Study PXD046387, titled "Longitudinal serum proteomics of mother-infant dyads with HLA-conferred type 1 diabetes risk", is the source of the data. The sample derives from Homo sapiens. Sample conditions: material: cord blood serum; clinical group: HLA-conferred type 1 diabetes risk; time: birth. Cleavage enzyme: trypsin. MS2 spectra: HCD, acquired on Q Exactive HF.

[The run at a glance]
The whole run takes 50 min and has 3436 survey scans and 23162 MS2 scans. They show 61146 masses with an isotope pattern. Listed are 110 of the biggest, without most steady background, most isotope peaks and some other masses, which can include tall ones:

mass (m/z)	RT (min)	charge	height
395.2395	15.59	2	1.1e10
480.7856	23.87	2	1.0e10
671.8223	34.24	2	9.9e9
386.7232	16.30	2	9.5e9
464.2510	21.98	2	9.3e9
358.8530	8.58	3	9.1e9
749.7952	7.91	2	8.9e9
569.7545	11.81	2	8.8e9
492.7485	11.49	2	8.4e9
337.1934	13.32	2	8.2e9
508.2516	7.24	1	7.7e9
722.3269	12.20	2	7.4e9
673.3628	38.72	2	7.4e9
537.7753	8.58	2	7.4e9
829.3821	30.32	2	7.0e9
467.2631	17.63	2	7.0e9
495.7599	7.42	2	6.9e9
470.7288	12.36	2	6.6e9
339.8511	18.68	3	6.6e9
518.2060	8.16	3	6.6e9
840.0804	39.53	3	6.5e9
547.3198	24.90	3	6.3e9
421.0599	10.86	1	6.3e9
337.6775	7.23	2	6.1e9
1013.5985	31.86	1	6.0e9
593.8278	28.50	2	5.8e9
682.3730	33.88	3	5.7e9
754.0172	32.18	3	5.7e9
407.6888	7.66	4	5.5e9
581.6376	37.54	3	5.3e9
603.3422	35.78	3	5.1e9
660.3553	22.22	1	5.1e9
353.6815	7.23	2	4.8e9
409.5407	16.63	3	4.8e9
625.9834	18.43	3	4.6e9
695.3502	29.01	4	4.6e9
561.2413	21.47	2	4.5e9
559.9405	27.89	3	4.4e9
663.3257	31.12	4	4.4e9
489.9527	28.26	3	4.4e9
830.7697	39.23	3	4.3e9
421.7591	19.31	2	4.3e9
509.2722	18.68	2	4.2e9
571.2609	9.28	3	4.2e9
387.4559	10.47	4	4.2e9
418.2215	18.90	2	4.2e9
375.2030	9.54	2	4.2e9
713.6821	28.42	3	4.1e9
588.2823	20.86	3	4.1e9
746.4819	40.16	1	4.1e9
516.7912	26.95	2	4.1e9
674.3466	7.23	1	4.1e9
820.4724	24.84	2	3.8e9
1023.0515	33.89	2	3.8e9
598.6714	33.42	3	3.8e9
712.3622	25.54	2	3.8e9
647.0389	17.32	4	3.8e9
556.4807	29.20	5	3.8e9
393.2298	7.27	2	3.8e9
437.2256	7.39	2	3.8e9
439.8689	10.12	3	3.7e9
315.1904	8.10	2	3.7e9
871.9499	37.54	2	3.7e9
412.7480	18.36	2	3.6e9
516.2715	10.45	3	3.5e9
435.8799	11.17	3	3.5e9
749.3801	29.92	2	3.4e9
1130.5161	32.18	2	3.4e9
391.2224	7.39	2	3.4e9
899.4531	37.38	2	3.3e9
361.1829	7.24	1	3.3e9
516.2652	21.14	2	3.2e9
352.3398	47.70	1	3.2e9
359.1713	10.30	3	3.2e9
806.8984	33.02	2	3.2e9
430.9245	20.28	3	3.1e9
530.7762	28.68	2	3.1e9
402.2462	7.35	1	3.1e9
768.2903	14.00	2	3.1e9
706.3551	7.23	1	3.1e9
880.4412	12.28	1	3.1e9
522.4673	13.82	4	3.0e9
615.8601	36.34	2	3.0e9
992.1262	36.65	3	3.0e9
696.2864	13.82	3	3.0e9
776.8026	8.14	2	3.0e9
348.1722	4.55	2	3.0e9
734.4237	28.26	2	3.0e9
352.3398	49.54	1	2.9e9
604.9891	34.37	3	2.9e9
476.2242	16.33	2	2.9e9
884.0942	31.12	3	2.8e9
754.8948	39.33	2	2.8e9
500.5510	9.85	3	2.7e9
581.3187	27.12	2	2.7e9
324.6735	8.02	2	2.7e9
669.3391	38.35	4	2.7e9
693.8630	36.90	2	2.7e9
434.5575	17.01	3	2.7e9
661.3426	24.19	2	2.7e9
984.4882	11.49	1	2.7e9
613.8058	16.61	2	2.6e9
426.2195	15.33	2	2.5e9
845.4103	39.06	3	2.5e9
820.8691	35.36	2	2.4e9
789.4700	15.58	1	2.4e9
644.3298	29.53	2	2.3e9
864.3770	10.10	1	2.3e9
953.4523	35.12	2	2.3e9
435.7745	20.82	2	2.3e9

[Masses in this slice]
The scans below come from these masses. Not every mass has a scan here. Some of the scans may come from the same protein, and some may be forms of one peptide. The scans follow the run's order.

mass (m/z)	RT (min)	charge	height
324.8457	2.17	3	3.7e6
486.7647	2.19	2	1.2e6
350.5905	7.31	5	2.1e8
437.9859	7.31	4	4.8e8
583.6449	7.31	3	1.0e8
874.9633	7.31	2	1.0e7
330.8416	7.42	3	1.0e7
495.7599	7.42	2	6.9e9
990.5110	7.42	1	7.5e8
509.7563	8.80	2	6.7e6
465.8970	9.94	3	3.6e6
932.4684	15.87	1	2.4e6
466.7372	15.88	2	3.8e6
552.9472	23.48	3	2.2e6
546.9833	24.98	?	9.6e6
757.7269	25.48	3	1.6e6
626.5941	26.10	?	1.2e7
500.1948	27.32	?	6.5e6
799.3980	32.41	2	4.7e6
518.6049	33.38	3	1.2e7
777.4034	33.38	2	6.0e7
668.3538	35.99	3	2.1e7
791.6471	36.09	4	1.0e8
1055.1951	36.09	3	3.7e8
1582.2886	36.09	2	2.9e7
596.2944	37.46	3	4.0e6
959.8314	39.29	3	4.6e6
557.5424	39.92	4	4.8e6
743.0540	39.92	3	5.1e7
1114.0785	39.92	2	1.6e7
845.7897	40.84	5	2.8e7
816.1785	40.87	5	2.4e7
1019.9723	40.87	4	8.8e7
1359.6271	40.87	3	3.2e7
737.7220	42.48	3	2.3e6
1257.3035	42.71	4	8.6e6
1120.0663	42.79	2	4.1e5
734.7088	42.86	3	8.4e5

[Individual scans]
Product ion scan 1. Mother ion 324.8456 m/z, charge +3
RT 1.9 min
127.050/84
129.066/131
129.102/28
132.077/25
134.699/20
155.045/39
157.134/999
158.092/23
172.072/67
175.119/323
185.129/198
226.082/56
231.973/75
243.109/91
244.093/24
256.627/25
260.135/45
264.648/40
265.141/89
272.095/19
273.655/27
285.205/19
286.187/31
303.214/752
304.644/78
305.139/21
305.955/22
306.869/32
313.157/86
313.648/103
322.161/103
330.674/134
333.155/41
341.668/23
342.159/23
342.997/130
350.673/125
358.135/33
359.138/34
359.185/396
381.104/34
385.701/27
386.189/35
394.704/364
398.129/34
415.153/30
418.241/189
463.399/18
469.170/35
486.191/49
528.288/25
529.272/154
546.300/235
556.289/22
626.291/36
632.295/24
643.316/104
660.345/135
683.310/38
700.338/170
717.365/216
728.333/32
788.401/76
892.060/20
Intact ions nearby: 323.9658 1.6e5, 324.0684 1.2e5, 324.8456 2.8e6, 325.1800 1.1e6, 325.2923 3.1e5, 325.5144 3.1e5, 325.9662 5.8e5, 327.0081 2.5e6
Explained peaks: y1+ +R 175.119, y2+ +K 303.214, y3+ +D 418.241, y4+ +Q 546.300, y4++ 273.655, y5+ +N 660.345, y5++ 330.674, y6+ +G 717.365, y6++ 359.185, y7+ +A 788.401, y7++ 394.704, b2+ +AL 185.129, y1-NH3+ 158.092, y2-H2O+ 285.205, y2-NH3+ 286.187, y4-H2O+ 528.288, y4-NH3+ 529.272, y4-H2O++ 264.648, y4-NH3++ 265.141, y5-NH3+ 643.316, y5-NH3++ 322.161, y6-NH3+ 700.338, y6-NH3++ 350.673, y7-H2O++ 385.701, y7-NH3++ 386.189, a2+ 157.134, internal AG 129.066, internal GN 172.072, internal NQ 243.109, internal QD 244.093, internal NQD 358.135
Peptide call: ALAGNQDKR (secure, 99%)

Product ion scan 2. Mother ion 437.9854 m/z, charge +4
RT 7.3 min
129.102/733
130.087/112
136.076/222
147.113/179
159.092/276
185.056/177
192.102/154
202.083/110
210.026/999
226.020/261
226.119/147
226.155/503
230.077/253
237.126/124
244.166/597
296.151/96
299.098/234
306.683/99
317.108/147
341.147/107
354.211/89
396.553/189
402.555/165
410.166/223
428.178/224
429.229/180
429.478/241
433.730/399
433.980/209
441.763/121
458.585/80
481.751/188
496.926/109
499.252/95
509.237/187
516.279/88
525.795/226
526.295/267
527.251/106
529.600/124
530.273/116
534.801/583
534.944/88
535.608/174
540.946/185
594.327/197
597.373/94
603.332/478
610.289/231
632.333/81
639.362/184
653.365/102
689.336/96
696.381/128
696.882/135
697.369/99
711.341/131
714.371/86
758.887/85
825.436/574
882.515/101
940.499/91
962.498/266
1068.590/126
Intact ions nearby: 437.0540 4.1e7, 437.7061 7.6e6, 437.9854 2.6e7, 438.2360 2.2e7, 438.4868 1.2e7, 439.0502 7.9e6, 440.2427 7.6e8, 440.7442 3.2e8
Explained peaks: y1+ +K 147.113, y2+ +P 244.166, y5+ +PQK 597.373, y7+ +ER 882.515, y7++ 441.763, y8+ +W 1068.590, y8++ 534.801, y9++ +H 603.332, y9+++ 402.555, y11++ +SV 696.381, y13+++ +DN 540.946, b11++ 689.336, b13+++ +KP 534.944, y1-H2O+ 129.102, y1-NH3+ 130.087, y2-H2O+ 226.155, y8-H2O++ 525.795, y9-H2O++ 594.327, b2-H2O+ 226.119, b3-NH3+ 341.147, b4-NH3+ 428.178, b5-NH3+ 527.251, precursor-NH3++++ 433.730, internal DNS-H2O 299.098, internal DNS 317.108, internal PQK 354.211, imm W 159.092, precursor-NH3++++ 13C 433.980, y8-H2O++ 13C 526.295, y11++ 13C 696.882
Peptide call: KDNSVHWERPQKPK (secure, 99%)

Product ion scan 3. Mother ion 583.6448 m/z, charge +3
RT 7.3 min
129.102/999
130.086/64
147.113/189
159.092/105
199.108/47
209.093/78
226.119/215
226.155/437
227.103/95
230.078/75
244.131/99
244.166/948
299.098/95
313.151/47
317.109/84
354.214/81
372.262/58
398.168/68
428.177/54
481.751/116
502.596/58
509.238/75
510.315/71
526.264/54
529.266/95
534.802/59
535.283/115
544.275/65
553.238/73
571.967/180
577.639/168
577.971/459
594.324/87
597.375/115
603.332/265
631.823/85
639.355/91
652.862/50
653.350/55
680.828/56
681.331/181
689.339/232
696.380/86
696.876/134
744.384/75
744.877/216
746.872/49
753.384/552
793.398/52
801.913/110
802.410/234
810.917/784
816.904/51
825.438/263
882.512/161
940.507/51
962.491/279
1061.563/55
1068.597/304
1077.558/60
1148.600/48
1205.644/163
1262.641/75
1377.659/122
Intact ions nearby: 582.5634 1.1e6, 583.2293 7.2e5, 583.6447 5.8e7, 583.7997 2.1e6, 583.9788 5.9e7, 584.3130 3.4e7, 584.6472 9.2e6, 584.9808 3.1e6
The same neutral mass as scan 2, at another charge and at about the same time. Shared peaks include that scan's y1+, y2+, y5+, y7+, y8+, y8++, y9++ and y11++.
Explained peaks: y1+ +K 147.113, y2+ +P 244.166, y3+ +K 372.262, y5+ +PQ 597.375, y7+ +ER 882.512, y8+ +W 1068.597, y8++ 534.802, y9+ +H 1205.644, y9++ 603.332, y10++ +V 652.862, y11++ +S 696.380, y13++ +DN 810.917, b2+ +KD 244.131, b5+ +NSV 544.275, b6+ +H 681.331, b11+ 1377.659, b11++ 689.339, b12++ +K 753.384, b13++ +P 801.913, y1-H2O+ 129.102, y1-NH3+ 130.086, y2-H2O+ 226.155, y9-H2O++ 594.324, y13-NH3++ 802.410, b2-H2O+ 226.119, b2-NH3+ 227.103, b4-NH3+ 428.177, b5-H2O+ 526.264, b11-NH3++ 680.828, b12-H2O++ 744.384, b12-NH3++ 744.877, b13-NH3++ 793.398, precursor-H2O+++ 577.639, precursor-NH3+++ 577.971, internal DN 230.078, internal DNS-H2O 299.098, internal DNS 317.109, internal PQK 354.214, internal RPQK 510.315, imm W 159.092, y11++ 13C 696.876
Peptide call: KDNSVHWERPQKPK (secure, 99%)

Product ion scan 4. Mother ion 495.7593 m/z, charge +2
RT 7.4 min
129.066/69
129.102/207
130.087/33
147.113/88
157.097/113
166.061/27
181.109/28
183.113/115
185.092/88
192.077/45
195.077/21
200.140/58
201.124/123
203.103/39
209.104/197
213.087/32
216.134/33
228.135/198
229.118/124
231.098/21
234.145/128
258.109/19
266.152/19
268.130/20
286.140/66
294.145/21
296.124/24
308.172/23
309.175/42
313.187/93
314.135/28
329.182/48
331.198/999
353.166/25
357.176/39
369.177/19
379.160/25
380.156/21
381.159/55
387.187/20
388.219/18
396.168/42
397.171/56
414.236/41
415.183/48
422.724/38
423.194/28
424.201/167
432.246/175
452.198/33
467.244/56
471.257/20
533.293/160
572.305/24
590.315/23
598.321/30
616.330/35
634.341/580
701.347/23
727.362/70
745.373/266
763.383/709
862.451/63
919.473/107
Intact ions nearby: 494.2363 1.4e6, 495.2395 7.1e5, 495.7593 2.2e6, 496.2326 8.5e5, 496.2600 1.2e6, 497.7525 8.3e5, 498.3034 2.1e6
Explained peaks: y1+ +K 147.113, y2+ +S 234.145, y3+ +P 331.198, y4+ +T 432.246, y5+ +T 533.293, y6+ +T 634.341, y7+ +E 763.383, y8+ +V 862.451, y9+ +G 919.473, b2+ +AG 129.066, b3+ +V 228.135, b4+ +E 357.176, y1-H2O+ 129.102, y1-NH3+ 130.087, y2-H2O+ 216.134, y3-H2O+ 313.187, y4-H2O+ 414.236, y6-H2O+ 616.330, y7-H2O+ 745.373, y8-H2O++ 422.724, a3+ 200.140, a4+ 329.182, internal GV 157.097, internal PS 185.092, internal VE-CO 201.124, internal TT 203.103, internal ET-H2O 213.087, internal VE 229.118, internal ET 231.098, internal GVE-H2O 268.130, internal GVE 286.140, internal GVET 387.187
Peptide call: AGVETTTPSK (secure, 99%)

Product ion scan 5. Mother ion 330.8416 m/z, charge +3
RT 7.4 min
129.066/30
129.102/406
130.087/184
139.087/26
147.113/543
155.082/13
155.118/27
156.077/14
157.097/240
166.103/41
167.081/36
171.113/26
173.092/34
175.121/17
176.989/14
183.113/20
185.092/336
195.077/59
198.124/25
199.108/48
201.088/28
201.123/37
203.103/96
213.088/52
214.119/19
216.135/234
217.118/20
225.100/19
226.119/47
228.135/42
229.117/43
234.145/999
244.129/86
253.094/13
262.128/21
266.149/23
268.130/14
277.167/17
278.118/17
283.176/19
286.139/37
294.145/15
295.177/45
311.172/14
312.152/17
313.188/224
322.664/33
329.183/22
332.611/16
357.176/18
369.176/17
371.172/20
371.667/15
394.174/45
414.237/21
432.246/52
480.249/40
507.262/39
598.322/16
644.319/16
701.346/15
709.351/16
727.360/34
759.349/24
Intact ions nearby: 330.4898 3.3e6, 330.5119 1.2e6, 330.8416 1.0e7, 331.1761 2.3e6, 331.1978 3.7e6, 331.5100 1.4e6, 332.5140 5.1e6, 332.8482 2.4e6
The same neutral mass as scan 4, at another charge and at about the same time. The peaks in common include scan 4's b2+, b3+, b4+, y1+, y2+ and y4+.
Explained peaks: y1+ +K 147.113, y2+ +S 234.145, y3++ +P 166.103, y4+ +T 432.246, b2+ +AG 129.066, b3+ +V 228.135, b4+ +E 357.176, y1-H2O+ 129.102, y1-NH3+ 130.087, y2-H2O+ 216.135, y2-NH3+ 217.118, y3-H2O+ 313.188, y3-H2O++ 157.097, y4-H2O+ 414.237, a4+ 329.183, internal PS-H2O 167.081, internal TP-CO 171.113, internal PS 185.092, internal TP 199.108, internal VE-CO 201.123, internal TT 203.103, internal VE 229.117, internal GVE-H2O 268.130, internal GVE 286.139
Peptide call: AGVETTTPSK (secure, 99%)

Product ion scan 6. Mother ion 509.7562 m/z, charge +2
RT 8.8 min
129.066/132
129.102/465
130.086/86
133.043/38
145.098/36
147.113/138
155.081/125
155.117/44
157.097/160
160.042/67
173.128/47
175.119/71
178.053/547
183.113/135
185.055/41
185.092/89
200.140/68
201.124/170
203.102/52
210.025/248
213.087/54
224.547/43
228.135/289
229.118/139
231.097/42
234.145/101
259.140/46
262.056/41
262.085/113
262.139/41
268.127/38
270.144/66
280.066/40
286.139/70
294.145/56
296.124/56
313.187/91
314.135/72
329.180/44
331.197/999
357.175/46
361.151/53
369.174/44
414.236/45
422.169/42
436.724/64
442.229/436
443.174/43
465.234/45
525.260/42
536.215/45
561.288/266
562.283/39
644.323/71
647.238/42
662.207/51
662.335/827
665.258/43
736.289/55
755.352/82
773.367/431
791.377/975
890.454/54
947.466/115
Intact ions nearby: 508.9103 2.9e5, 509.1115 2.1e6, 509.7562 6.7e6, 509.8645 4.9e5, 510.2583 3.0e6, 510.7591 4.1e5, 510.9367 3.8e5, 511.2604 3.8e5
Against scan 4, this peptide measures about 27.99 Da heavier. Shared peaks include that scan's b2+, b3+, b4+, y1+, y2+ and y3+. Shifted by that mass: that scan's y5+ to 561.288, y6+ to 662.335, y7+ to 791.377, y8+ to 890.454, y9+ to 947.466.
Explained peaks: y1+ +K 147.113, y2+ +S 234.145, y3+ +P 331.197, y5+ +T[+27.9949]T 561.288, y6+ +T 662.335, y7+ +E 791.377, y8+ +V 890.454, y9+ +G 947.466, b2+ +AG 129.066, b3+ +V 228.135, b4+ +E 357.175, y1-H2O+ 129.102, y1-NH3+ 130.086, y3-H2O+ 313.187, y4-H2O+ 414.236, y6-H2O+ 644.323, y7-H2O+ 773.367, y8-H2O++ 436.724, y9-H2O++ 465.234, a3+ 200.140, a4+ 329.180, internal GV 157.097, internal PS 185.092, internal VE-CO 201.124, internal ET-CO 203.102, internal ET-H2O 213.087, internal VE 229.118, internal ET 231.097, internal GVE-H2O 268.127, internal GVE 286.139
Peptide call: AGVETT[+27.9949]TPSK (uncertain, 60%); AGVETTT[+27.9949]PSK (outside chance, 30%)

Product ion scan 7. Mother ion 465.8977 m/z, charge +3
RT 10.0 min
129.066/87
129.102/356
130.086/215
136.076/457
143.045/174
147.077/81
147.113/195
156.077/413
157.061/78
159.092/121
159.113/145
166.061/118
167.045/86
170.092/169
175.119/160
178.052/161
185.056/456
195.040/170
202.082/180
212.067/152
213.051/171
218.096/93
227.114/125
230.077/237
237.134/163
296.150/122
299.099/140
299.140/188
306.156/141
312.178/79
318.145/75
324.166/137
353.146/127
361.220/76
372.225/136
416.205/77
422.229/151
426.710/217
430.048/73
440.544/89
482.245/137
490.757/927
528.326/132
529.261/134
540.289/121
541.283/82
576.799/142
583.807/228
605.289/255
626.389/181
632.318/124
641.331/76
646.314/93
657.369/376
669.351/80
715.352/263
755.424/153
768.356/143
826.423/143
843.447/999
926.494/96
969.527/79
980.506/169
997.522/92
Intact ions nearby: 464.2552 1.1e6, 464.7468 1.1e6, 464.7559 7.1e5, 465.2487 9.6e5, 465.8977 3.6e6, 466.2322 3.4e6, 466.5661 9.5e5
Explained peaks: y1+ +K 147.113, y3+ +PQ 372.225, y4+ +R 528.326, y5+ +E 657.369, y6+ +W 843.447, y6++ 422.229, y7+ +H 980.506, y7++ 490.757, y8++ +V 540.289, y9++ +S 583.807, b2+ +DN 230.077, y1-H2O+ 129.102, y1-NH3+ 130.086, y6-NH3+ 826.423, y7-NH3++ 482.245, y10-NH3++ 632.318, b2-H2O+ 212.067, b2-NH3+ 213.051, b3-H2O+ 299.099, a2+ 202.082, internal VH 237.134, internal SVH-H2O 306.156, internal SVH 324.166, imm W 159.092
Peptide call: DNSVHWERPQK (secure, 99%)

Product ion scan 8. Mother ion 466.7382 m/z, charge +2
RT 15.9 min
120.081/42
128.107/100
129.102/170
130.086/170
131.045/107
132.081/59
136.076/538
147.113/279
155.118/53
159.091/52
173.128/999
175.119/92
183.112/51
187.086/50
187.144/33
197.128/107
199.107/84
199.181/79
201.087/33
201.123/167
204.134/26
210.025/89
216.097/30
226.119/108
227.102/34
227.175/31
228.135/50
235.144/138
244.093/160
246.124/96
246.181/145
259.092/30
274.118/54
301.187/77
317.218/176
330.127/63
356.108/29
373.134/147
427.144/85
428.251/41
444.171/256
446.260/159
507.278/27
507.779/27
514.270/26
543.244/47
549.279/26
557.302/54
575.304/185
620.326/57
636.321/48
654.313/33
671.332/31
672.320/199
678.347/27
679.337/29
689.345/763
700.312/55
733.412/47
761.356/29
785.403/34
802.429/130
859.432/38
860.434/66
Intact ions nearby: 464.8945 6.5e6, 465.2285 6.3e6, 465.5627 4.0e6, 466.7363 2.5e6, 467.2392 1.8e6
Explained peaks: y1+ +K 147.113, y2+ +V 246.181, y3+ +A 317.218, y4+ +E 446.260, y5+ +E 575.304, y6+ +N 689.345, y7+ +L 802.429, b1+ +[+43.0058]-S 131.045, y1-H2O+ 129.102, y1-NH3+ 130.086, y4-H2O+ 428.251, y6-H2O+ 671.332, y6-NH3+ 672.320, y7-NH3+ 785.403, b2-H2O+ 226.119, internal EEA 330.127, internal NEE 373.134, internal NEEA 444.171
Peptide call: [+43.0058]-SLNEEAVK (probable, 90%)

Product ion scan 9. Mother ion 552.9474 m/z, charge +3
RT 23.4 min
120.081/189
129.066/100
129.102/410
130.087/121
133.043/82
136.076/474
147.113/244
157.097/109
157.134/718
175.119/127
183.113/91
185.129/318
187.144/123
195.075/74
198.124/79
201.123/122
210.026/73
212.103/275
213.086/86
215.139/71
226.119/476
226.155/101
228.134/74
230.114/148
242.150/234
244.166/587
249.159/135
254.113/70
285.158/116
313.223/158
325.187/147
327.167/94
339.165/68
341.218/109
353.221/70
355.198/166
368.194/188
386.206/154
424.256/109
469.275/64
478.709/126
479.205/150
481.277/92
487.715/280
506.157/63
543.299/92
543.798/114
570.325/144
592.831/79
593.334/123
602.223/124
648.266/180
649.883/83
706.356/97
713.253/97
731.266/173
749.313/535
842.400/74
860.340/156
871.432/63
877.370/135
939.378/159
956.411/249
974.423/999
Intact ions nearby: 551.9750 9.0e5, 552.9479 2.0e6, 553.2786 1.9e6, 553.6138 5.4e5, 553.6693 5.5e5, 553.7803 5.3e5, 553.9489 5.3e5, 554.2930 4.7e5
Explained peaks: y1+ +K 147.113, y2+ +P 244.166, y5+ +C[+57.0215]DE 648.266, y6+ +T 749.313, y7+ +Q 877.370, y8+ +P 974.423, y8++ 487.715, b2+ +AL 185.129, b3+ +G 242.150, b4+ +V 341.218, b5+ +Q 469.275, b6+ +T 570.325, y1-H2O+ 129.102, y1-NH3+ 130.087, y2-H2O+ 226.155, y3-H2O+ 355.198, y7-NH3+ 860.340, y8-H2O+ 956.411, y8-H2O++ 478.709, y8-NH3++ 479.205, a2+ 157.134, a4+ 313.223, internal GV 157.097, internal TL-CO 187.144, internal PQ-CO 198.124, internal QT-H2O 212.103, internal TL 215.139, internal PQ 226.119, internal VQ 228.134, internal QT 230.114, internal GVQ 285.158, internal PQT 327.167, internal GVQT 386.206, internal TC[+57.0215]DE 506.157, internal PQTC[+57.0215]D 602.223, internal PQTC[+57.0215]DE 731.266, imm C(cam) 133.043
Peptide call: ALGVQTLPQTC[+57.0215]DEPK (secure, 99%)

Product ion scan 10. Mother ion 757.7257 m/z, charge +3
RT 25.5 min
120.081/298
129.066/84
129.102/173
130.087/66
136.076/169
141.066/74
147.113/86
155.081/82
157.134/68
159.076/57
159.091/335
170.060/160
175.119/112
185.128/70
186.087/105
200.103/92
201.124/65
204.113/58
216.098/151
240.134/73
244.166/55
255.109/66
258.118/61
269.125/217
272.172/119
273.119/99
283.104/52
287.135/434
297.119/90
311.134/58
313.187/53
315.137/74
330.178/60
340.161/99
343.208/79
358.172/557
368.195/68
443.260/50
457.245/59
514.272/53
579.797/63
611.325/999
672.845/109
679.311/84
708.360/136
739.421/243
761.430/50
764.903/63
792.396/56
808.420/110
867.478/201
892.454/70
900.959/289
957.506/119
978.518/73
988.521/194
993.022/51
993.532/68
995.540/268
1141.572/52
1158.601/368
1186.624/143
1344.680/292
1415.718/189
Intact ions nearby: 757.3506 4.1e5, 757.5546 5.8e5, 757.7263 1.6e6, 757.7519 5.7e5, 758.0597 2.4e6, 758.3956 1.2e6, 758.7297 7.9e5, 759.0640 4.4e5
Explained peaks: -
Peptide call: none found

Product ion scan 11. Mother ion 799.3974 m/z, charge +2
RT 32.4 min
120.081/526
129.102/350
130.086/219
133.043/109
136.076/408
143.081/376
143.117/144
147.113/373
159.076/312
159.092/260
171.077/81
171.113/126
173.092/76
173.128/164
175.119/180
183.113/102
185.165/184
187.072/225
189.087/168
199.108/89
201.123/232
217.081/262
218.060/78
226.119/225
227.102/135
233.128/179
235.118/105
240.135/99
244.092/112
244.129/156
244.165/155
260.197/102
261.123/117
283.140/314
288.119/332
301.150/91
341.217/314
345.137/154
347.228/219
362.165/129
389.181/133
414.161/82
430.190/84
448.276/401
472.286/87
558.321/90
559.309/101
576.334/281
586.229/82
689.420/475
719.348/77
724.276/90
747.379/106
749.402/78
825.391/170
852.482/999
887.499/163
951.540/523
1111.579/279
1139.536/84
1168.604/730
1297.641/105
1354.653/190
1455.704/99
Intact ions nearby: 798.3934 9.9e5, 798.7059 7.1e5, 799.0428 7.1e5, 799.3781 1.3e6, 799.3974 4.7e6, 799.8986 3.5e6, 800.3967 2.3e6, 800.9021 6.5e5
Explained peaks: y1+ +K 147.113, y2+ +L 260.197, y3+ +S 347.228, y4+ +T 448.276, y5+ +Q 576.334, y6+ +L 689.420, y7+ +Y 852.482, y8+ +V 951.540, y9+ +C[+57.0215] 1111.579, y10+ +G 1168.604, y11+ +E 1297.641, y12+ +G 1354.653, y13+ +T 1455.704, b1+ +[+43.0058]-V 143.081, b2+ +T 244.129, b3+ +G 301.150, b4+ +E 430.190, y1-H2O+ 129.102, y1-NH3+ 130.086, y5-H2O+ 558.321, y5-NH3+ 559.309, y13-H2O++ 719.348, b2-H2O+ 226.119, b3-H2O+ 283.140, internal TG 159.076, internal TS-H2O 171.077, internal SL-CO 173.128, internal SL-H2O 183.113, internal GE 187.072, internal TS 189.087, internal SL 201.123, internal GC[+57.0215] 218.060, internal GEG 244.092, internal TGE 288.119, internal TGEG 345.137, imm C(cam) 133.043, imm Y 136.076
Peptide call: [+43.0058]-VTGEGC[+57.0215]VYLQTSLK (probable, 85%)

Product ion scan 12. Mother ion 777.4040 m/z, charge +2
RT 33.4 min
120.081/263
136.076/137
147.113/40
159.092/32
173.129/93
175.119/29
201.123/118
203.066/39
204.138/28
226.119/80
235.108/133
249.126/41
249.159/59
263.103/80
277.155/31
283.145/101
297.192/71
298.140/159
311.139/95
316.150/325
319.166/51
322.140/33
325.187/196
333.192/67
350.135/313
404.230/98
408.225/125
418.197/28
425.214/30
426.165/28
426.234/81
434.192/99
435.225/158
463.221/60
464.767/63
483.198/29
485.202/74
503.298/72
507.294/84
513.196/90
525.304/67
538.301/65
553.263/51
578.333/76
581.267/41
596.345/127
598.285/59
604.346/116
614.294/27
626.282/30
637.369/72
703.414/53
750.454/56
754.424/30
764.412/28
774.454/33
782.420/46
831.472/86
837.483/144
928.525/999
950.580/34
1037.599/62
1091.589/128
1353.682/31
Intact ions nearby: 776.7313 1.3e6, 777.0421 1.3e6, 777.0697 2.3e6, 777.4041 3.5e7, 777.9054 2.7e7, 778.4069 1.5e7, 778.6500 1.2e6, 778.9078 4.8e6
Explained peaks: y1+ +K 147.113, y2+ +W 333.192, y3+ +A 404.230, y4+ +V 503.298, y5+ +T 604.346, y6+ +V 703.414, y7+ +A 774.454, y8+ +G 831.472, y9+ +P 928.525, y9++ 464.767, y10+ +Y 1091.589, y12+ +DF 1353.682, b2+ +IS 201.123, b3+ +D 316.150, b4+ +F 463.221, b5+ +Y 626.282, b3-H2O+ 298.140, a2+ 173.129, a4+ 435.225, a5+ 598.285, internal SD 203.066, internal PGA 226.119, internal DF-CO 235.108, internal DF 263.103, internal FY-CO 283.145, internal FY 311.139, internal PGAV 325.187, internal SDF 350.135, internal DFY 426.165, internal PGAVT 426.234, internal SDFY 513.196, internal PGAVTV 525.304, imm F 120.081, imm Y 136.076, imm W 159.092
Peptide call: ISDFYPGAVTVAWK (secure, 99%)

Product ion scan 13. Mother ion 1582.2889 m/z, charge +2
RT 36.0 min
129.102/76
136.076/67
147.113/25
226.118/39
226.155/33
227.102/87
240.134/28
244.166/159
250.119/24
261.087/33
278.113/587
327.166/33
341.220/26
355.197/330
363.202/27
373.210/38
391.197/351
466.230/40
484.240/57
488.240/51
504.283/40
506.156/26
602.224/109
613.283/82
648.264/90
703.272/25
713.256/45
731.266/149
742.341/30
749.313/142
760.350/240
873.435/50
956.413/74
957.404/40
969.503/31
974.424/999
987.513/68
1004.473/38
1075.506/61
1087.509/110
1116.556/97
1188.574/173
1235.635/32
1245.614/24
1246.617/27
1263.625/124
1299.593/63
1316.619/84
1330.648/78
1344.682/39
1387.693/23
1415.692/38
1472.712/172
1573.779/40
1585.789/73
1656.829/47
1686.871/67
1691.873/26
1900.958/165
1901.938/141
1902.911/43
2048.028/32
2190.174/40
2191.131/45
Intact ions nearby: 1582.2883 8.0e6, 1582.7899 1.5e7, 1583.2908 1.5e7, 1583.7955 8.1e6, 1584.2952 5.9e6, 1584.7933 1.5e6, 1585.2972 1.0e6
Against scan 9, the neutral mass is about 1506.74 Da heavier. Shared peaks include that scan's y1+, y2+, y5+, y6+ and y8+. Shifted by that mass: that scan's b2+ to 1691.873 (b14+ here).
Explained peaks: y1+ +K 147.113, y2+ +P 244.166, y3+ +E 373.210, y4+ +D 488.240, y5+ +C[+57.0215] 648.264, y6+ +T 749.313, y8+ +PQ 974.424, y9+ +L 1087.509, y11+ +QT 1316.619, y12+ +V 1415.692, y13+ +G 1472.712, y14+ +L 1585.789, y15+ +A 1656.829, y17+ +PF 1900.958, y18+ +F 2048.028, y23++ 1330.648, b2+ +YN 278.113, b3+ +I 391.197, b4+ +L 504.283, b8+ 987.513, b9+ +E 1116.556, b10+ +F 1263.625, b14+ 1691.873, y1-H2O+ 129.102, y2-H2O+ 226.155, y3-H2O+ 355.197, y8-H2O+ 956.413, y8-NH3+ 957.404, y11-NH3+ 1299.593, b2-NH3+ 261.087, b8-H2O+ 969.503, b10-H2O+ 1245.614, a2+ 250.119, a3+ 363.202, a10+ 1235.635, precursor-NH3++ 1573.779, internal PQ 226.118, internal PE 227.102, internal PQT 327.166, internal NIL 341.220, internal PEKE 484.240, internal TC[+57.0215]DE 506.156, internal PQTC[+57.0215]D 602.224, internal PEKEE 613.283, internal PQTC[+57.0215]DE 731.266, internal PEKEEF 760.350, imm Y 136.076, b10-H2O+ 13C 1246.617
Peptide call: YNILPEKEEFPFALGVQTLPQTC[+57.0215]DEPK (secure, 99%)

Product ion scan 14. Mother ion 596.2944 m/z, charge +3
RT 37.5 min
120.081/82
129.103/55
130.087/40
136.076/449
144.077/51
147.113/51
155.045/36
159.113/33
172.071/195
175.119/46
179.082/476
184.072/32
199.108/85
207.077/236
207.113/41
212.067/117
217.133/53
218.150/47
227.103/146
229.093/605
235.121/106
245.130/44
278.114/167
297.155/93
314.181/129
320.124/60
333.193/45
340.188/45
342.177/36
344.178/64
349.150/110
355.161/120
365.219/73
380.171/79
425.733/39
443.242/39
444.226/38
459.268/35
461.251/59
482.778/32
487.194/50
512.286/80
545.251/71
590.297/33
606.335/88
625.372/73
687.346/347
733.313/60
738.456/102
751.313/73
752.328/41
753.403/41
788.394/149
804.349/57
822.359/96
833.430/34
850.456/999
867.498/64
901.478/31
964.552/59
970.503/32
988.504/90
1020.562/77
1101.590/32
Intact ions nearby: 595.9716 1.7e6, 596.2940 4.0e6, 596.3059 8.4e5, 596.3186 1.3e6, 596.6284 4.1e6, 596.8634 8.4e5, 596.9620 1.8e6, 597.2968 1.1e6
Explained peaks: y1+ +K 147.113, y2+ +W 333.193, y3+ +Q 461.251, y4+ +E 590.297, y5+ +P 687.346, y5++ 344.178, y6+ +T 788.394, y7+ +L 901.478, y8+ +S 988.504, y9+ +L 1101.590, b1+ +[+43.0058]-Y 207.077, b2+ +A 278.114, b3+ +A 349.150, y1-H2O+ 129.103, y1-NH3+ 130.087, y3-H2O+ 443.242, y3-NH3+ 444.226, y8-H2O+ 970.503, a1+ 179.082, internal PEQ 355.161, imm Y 136.076
Peptide call: [+43.0058]-YAASSYLSLTPEQWK (probable, 90%)

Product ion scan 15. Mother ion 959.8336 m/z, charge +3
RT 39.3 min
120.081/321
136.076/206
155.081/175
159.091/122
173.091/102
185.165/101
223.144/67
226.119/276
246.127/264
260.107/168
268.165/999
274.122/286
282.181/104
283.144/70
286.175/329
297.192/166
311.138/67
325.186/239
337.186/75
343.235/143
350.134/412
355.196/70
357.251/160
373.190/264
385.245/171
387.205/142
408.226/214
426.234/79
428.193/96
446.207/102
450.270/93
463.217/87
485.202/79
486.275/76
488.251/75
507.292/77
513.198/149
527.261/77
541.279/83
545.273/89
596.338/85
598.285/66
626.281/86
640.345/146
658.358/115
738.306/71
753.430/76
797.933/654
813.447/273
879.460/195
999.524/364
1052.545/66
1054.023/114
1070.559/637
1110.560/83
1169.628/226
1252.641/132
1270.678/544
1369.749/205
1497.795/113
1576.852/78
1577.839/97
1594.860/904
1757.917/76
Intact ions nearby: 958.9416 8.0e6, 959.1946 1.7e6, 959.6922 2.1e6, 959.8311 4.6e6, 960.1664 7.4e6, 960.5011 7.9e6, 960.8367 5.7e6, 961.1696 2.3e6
Explained peaks: y3+ +PVK 343.235, y8+ 813.447, y9+ +W 999.524, y10+ +A 1070.559, y11+ +V 1169.628, y12+ +T 1270.678, y13+ +V 1369.749, y15+ +GA 1497.795, y16+ +P 1594.860, y16++ 797.933, y17+ +Y 1757.917, y17++ 879.460, y20++ +SDF 1054.023, y21++ +I 1110.560, b2+ +AT 173.091, b3+ +L 286.175, b4+ +V 385.245, b5+ +C[+57.0215] 545.273, b6+ +L 658.358, y10-H2O+ 1052.545, y16-H2O+ 1576.852, y16-NH3+ 1577.839, b2-H2O+ 155.081, b3-H2O+ 268.165, b5-H2O+ 527.261, b6-H2O+ 640.345, b7-H2O+ 753.430, a4+ 357.251, internal PGA 226.119, internal C[+57.0215]L-CO 246.127, internal VC[+57.0215] 260.107, internal C[+57.0215]L 274.122, internal FY-CO 283.144, internal FY 311.138, internal PGAV 325.186, internal SDF 350.134, internal LVC[+57.0215] 373.190, internal C[+57.0215]LI 387.205, internal PGAVT 426.234, internal ISDF 463.217, internal LVC[+57.0215]L 486.275, internal SDFY 513.198, imm F 120.081, imm Y 136.076, imm W 159.091
Peptide call: ATLVC[+57.0215]LISDFYPGAVTVAWKAD[-18.0106]SSPVK (uncertain, 45%); ATLVC[+57.0215]LISDFYPGAVTVAWKADS[-18.0106]SPVK (outside chance, 20%); ATLVC[+57.0215]LISDFYPGAVTVAWKADSS[-18.0106]PVK (outside chance, 20%)

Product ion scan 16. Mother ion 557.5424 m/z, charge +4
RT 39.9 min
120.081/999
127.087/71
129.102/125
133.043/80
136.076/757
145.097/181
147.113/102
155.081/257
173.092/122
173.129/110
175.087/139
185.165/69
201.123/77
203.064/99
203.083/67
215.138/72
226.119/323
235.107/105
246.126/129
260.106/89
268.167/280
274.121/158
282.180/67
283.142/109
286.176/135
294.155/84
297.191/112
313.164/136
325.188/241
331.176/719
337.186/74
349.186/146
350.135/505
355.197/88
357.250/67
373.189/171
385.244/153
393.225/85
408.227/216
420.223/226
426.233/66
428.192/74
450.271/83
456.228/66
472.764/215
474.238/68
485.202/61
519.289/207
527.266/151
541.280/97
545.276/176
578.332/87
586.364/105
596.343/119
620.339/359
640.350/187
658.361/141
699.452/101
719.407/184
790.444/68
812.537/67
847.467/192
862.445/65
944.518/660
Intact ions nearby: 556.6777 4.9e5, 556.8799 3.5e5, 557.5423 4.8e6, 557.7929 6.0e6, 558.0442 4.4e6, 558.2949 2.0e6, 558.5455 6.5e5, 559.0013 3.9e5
Explained peaks: y1+ +K 147.113, y2+ +W[+15.9949] 349.186, y3+ +A 420.223, y4+ +V 519.289, y5+ +T 620.339, y6+ +V 719.407, y7+ +A 790.444, y8+ +G 847.467, y9+ +P 944.518, y9++ 472.764, b2+ +AT 173.092, b3+ +L 286.176, b4+ +V 385.244, b5+ +C[+57.0215] 545.276, b6+ +L 658.361, y1-H2O+ 129.102, y2-H2O+ 331.176, b2-H2O+ 155.081, b3-H2O+ 268.167, b5-H2O+ 527.266, b6-H2O+ 640.350, a2+ 145.097, a4+ 357.250, internal IS-CO 173.129, internal IS 201.123, internal SD 203.064, internal TL 215.138, internal PGA 226.119, internal C[+57.0215]L-CO 246.126, internal VC[+57.0215] 260.106, internal C[+57.0215]L 274.121, internal PGAV 325.188, internal SDF 350.135, internal LVC[+57.0215] 373.189, internal PGAVT 426.233, internal TLVC[+57.0215] 474.238, imm F 120.081, imm C(cam) 133.043, imm Y 136.076
Peptide call: ATLVC[+57.0215]LISDFYPGAVTVAW[+15.9949]K (probable, 90%)

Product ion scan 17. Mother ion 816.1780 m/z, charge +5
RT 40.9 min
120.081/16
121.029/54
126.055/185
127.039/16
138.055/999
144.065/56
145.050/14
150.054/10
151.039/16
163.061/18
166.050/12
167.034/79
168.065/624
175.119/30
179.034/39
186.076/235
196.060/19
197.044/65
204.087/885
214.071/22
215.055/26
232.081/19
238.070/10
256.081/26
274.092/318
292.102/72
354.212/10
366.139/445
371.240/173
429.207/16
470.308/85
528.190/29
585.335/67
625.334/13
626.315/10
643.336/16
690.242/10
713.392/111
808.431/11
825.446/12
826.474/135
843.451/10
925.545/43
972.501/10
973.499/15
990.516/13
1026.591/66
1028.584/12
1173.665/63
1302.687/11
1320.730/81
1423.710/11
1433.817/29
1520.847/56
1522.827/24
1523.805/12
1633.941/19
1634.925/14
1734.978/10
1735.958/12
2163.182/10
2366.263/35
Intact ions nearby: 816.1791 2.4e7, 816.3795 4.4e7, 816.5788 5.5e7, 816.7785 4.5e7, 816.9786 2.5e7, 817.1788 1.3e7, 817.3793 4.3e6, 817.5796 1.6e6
Explained peaks: y1+ +R 175.119, y3+ +PV 371.240, y4+ +V 470.308, y5+ +D 585.335, y6+ +Q 713.392, y7+ +L 826.474, y8+ +V 925.545, y9+ +T 1026.591, y10+ +F 1173.665, y11+ +F 1320.730, y12+ +L 1433.817, y13+ +S 1520.847, y14+ +L 1633.941, y15+ +T 1734.978, b4+ 429.207, b6+ +TL 643.336, b8+ +SL 843.451, b9+ +F 990.516, y3-NH3+ 354.212, b6-H2O+ 625.334, b6-NH3+ 626.315, b8-H2O+ 825.446, b9-H2O+ 972.501, b9-NH3+ 973.499, HexNAc fragment 138.055, HexNAc fragment 144.065, HexNAc-2H2O 168.065, HexNAc-H2O 186.076, HexNAc 204.087, NeuAc-H2O 274.092, NeuAc 292.102, HexHexNAc 366.139, Hex2HexNAc 528.190, Y0+ 2163.182, Y1+ 2366.263, imm F 120.081
Peptide call: VSN[+1913.6770]QTLSLFFTVLQDVPVR (probable, 90%)

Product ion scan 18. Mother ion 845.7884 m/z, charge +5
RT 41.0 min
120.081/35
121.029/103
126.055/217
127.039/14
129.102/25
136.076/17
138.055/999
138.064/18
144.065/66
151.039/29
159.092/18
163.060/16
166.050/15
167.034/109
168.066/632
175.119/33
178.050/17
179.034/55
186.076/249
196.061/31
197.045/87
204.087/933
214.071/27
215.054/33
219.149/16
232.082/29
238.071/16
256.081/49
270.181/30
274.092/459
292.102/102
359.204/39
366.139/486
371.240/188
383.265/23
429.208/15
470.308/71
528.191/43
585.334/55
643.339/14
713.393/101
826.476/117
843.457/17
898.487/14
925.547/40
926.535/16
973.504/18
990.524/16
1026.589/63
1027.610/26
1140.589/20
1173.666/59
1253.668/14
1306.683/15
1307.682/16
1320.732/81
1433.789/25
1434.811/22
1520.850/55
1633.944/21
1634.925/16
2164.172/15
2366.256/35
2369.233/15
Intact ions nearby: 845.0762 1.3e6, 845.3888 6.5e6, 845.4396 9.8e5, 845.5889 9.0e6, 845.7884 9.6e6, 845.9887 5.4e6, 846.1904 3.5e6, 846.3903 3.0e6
Explained peaks: -
Peptide call: unidentified

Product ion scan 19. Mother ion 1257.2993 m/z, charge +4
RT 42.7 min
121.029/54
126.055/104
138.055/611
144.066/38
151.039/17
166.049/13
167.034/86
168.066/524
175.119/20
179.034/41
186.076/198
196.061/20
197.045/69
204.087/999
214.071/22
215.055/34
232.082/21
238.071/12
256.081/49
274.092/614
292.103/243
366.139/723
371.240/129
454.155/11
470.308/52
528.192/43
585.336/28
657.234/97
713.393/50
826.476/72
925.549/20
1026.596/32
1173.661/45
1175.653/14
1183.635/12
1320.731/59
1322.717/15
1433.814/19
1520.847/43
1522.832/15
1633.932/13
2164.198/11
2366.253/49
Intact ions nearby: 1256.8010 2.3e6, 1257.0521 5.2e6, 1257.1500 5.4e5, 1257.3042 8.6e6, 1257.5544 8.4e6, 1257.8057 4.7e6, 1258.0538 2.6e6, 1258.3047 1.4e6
Explained peaks: -
Peptide call: unknown

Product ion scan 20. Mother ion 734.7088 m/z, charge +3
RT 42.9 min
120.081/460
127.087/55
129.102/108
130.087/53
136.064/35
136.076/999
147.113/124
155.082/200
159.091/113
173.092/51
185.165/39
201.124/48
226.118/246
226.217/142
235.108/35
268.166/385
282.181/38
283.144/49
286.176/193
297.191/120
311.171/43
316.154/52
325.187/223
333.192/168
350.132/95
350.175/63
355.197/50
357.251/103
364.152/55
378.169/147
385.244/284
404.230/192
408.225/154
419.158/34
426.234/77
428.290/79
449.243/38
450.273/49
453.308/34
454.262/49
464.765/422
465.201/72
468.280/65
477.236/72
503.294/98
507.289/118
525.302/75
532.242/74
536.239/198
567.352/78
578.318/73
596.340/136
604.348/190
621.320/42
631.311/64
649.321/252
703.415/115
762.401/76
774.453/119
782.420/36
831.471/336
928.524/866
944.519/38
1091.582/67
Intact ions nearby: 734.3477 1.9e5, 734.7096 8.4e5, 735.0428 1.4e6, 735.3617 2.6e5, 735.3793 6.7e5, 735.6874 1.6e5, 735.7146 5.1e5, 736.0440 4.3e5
Against scan 16, this peptide measures about 25.04 Da lighter. Shared peaks include that scan's b2+, b3+, b4+ and y1+.
Explained peaks: y1+ +K 147.113, y2+ +W 333.192, y3+ +A 404.230, y4+ +V 503.294, y5+ +T 604.348, y6+ +V 703.415, y7+ +A 774.453, y8+ +G 831.471, y9+ +P 928.524, y9++ 464.765, y10+ +Y 1091.582, b2+ +AT 173.092, b3+ +L 286.176, b4+ +V 385.244, b5+ +C[+47.9847] 536.239, b6+ +L 649.321, b7+ +I 762.401, y1-H2O+ 129.102, y1-NH3+ 130.087, b2-H2O+ 155.082, b3-H2O+ 268.166, b6-H2O+ 631.311, a4+ 357.251, internal IS 201.124, internal PGA 226.118, internal PGAV 325.187, internal SDF 350.132, internal LVC[+47.9847] 364.152, internal C[+47.9847]LI 378.169, internal PGAVT 426.234, internal TLVC[+47.9847] 465.201, internal LVC[+47.9847]L 477.236, internal PGAVTV 525.302, imm F 120.081, imm Y 136.076, imm W 159.091
Peptide call: ATLVC[+47.9847]LISDFYPGAVTVAWK (probable, 90%)

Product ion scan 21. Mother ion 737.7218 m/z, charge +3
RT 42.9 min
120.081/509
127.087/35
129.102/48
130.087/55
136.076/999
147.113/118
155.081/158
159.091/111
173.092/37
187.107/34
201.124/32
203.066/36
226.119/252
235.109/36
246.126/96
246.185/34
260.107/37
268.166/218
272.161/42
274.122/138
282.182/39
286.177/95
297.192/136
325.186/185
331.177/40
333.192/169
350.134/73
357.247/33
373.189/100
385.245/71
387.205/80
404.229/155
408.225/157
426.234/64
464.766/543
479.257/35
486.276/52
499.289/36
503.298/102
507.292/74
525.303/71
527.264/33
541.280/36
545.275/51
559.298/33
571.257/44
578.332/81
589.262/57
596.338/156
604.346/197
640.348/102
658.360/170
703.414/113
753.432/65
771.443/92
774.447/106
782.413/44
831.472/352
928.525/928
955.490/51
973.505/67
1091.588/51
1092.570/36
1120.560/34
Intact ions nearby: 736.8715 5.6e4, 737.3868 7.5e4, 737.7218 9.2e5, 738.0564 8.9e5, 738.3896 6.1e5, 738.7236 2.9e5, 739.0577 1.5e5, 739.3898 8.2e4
Compared with scan 20, this peptide measures about 9.04 Da heavier. Recurring here: that scan's y4+, y5+, y6+, y7+, y8+, y9+, y9++ and y10+. Moved by the same mass: that scan's b5+ to 545.275, b6+ to 658.360, b7+ to 771.443.
Explained peaks: y1+ +K 147.113, y2+ +W 333.192, y3+ +A 404.229, y4+ +V 503.298, y5+ +T 604.346, y6+ +V 703.414, y7+ +A 774.447, y8+ +G 831.472, y9+ +P 928.525, y9++ 464.766, y10+ +Y 1091.588, b2+ +AT 173.092, b3+ +L 286.177, b4+ +V 385.245, b5+ +C[+57.0215] 545.275, b6+ +L 658.360, b7+ +I 771.443, b9+ +SD 973.505, b10+ +F 1120.560, y1-H2O+ 129.102, y1-NH3+ 130.087, y3-NH3+ 387.205, y4-NH3+ 486.276, b2-H2O+ 155.081, b3-H2O+ 268.166, b5-H2O+ 527.264, b6-H2O+ 640.348, b7-H2O+ 753.432, b9-H2O+ 955.490, a4+ 357.247, a10+ 1092.570, internal IS 201.124, internal SD 203.066, internal PGA 226.119, internal C[+57.0215]L-CO 246.126, internal VC[+57.0215] 260.107, internal AVT 272.161, internal C[+57.0215]L 274.122, internal PGAV 325.186, internal SDF 350.134, internal LVC[+57.0215] 373.189, internal PGAVT 426.234, internal PGAVTV 525.303, imm F 120.081, imm Y 136.076, imm W 159.091
Peptide call: ATLVC[+57.0215]LISDFYPGAVTVAWK (secure, 99%)

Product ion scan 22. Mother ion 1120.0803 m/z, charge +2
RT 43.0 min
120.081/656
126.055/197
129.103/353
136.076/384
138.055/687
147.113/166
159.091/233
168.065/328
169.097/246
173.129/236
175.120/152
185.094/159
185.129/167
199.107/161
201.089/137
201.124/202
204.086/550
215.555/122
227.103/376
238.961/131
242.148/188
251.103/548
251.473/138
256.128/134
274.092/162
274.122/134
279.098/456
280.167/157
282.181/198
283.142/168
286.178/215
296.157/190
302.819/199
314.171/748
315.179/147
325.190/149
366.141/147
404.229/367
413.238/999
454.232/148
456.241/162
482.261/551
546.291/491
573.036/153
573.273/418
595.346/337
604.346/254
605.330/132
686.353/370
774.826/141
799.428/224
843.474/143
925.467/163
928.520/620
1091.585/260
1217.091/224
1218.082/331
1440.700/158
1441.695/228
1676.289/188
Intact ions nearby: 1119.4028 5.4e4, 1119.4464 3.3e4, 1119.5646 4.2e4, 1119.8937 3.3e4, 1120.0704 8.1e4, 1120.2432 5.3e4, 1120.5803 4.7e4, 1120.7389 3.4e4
Against scan 21, the neutral mass is about 28.00 Da heavier. Recurring here: that scan's y1+, y3+, y5+, y9+ and y10+. Moved by the same mass: that scan's b2+ to 201.089, b3+ to 314.171, b4+ to 413.238, b5+ to 573.273, b6+ to 686.353.
Explained peaks: y1+ +K 147.113, y3+ +AW 404.229, y5+ +TV 604.346, y9+ 928.520, y10+ +Y 1091.585, y10++ 546.291, y13+ +SDF 1440.700, b2+ +[+27.9949]-AT 201.089, b3+ +L 314.171, b4+ +V 413.238, b5+ +C[+57.0215] 573.273, b6+ +L 686.353, b7+ +I 799.428, y1-H2O+ 129.103, y2-H2O+ 315.179, b3-H2O+ 296.157, a3+ 286.178, internal IS-CO 173.129, internal IS 201.124, internal C[+57.0215]L 274.122, imm F 120.081, imm Y 136.076, imm W 159.091, y13+ 13C 1441.695
Peptide call: [+27.9949]-ATLVC[+57.0215]LISDFYPGAVTVAWK (probable, 85%)

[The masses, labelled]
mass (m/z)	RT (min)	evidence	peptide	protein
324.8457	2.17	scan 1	ALAGNQDKR	A2M
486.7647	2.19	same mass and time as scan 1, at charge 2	ALAGNQDKR	A2M
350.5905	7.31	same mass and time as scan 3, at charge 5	KDNSVHWERPQKPK	A2M
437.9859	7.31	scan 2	KDNSVHWERPQKPK	A2M
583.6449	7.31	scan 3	KDNSVHWERPQKPK	A2M
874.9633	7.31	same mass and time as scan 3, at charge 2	KDNSVHWERPQKPK	A2M
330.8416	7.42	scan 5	AGVETTTPSK	IGLC2 (or a close relative)
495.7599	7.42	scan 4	AGVETTTPSK	IGLC2 (or a close relative)
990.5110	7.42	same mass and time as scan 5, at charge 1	AGVETTTPSK	IGLC2 (or a close relative)
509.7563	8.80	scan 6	AGVETT[+27.9949]TPSK (site uncertain)	IGLC2 (or a close relative)
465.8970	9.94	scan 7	DNSVHWERPQK	A2M
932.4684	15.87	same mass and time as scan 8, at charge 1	[+43.0058]-SLNEEAVK	A2M
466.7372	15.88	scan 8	[+43.0058]-SLNEEAVK	A2M
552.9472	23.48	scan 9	ALGVQTLPQTC[+57.0215]DEPK	A2M
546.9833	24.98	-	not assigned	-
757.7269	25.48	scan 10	not assigned	-
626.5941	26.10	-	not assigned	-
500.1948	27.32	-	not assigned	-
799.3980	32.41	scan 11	[+43.0058]-VTGEGC[+57.0215]VYLQTSLK	A2M
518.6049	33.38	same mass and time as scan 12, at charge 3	ISDFYPGAVTVAWK	IGLC2 (or a close relative)
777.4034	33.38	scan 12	ISDFYPGAVTVAWK	IGLC2 (or a close relative)
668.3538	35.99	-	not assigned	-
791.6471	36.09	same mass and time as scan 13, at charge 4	YNILPEKEEFPFALGVQTLPQTC[+57.0215]DEPK	A2M
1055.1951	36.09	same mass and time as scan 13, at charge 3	YNILPEKEEFPFALGVQTLPQTC[+57.0215]DEPK	A2M
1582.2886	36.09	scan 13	YNILPEKEEFPFALGVQTLPQTC[+57.0215]DEPK	A2M
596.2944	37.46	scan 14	[+43.0058]-YAASSYLSLTPEQWK	IGLC2 (or a close relative)
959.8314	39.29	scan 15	ATLVC[+57.0215]LISDFYPGAVTVAWKAD[-18.0106]SSPVK (site uncertain)	IGLC2 (or a close relative)
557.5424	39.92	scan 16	ATLVC[+57.0215]LISDFYPGAVTVAW[+15.9949]K	IGLC2 (or a close relative)
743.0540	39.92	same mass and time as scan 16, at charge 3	ATLVC[+57.0215]LISDFYPGAVTVAW[+15.9949]K	IGLC2 (or a close relative)
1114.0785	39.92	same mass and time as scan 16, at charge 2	ATLVC[+57.0215]LISDFYPGAVTVAW[+15.9949]K	IGLC2 (or a close relative)
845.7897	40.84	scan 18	not assigned	-
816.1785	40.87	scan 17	VSN[+1913.6770]QTLSLFFTVLQDVPVR	A2M
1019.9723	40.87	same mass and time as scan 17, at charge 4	VSN[+1913.6770]QTLSLFFTVLQDVPVR	A2M
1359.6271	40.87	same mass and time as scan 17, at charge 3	VSN[+1913.6770]QTLSLFFTVLQDVPVR	A2M
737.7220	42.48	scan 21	ATLVC[+57.0215]LISDFYPGAVTVAWK	IGLC2 (or a close relative)
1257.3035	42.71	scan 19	not assigned	-
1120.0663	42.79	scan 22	[+27.9949]-ATLVC[+57.0215]LISDFYPGAVTVAWK	IGLC2 (or a close relative)
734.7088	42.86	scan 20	ATLVC[+47.9847]LISDFYPGAVTVAWK	IGLC2 (or a close relative)

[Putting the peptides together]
- Scans 1, 2, 3, 7, 8, 9, 11, 13 and 17: 8 peptides of Alpha-2-macroglobulin (A2M, P01023). These scans cover residues 1155-1163, 1169-1190, 1316-1356 and 1422-1440 of its 1474 residues.
- Scans 4, 5, 6, 12, 14, 15, 16, 20, 21 and 22: 5 peptides of Immunoglobulin lambda constant 2 (IGLC2, P0DOY2). These scans cover residues 24-60 and 66-80 of its 106 residues. Each could also come from a close relative.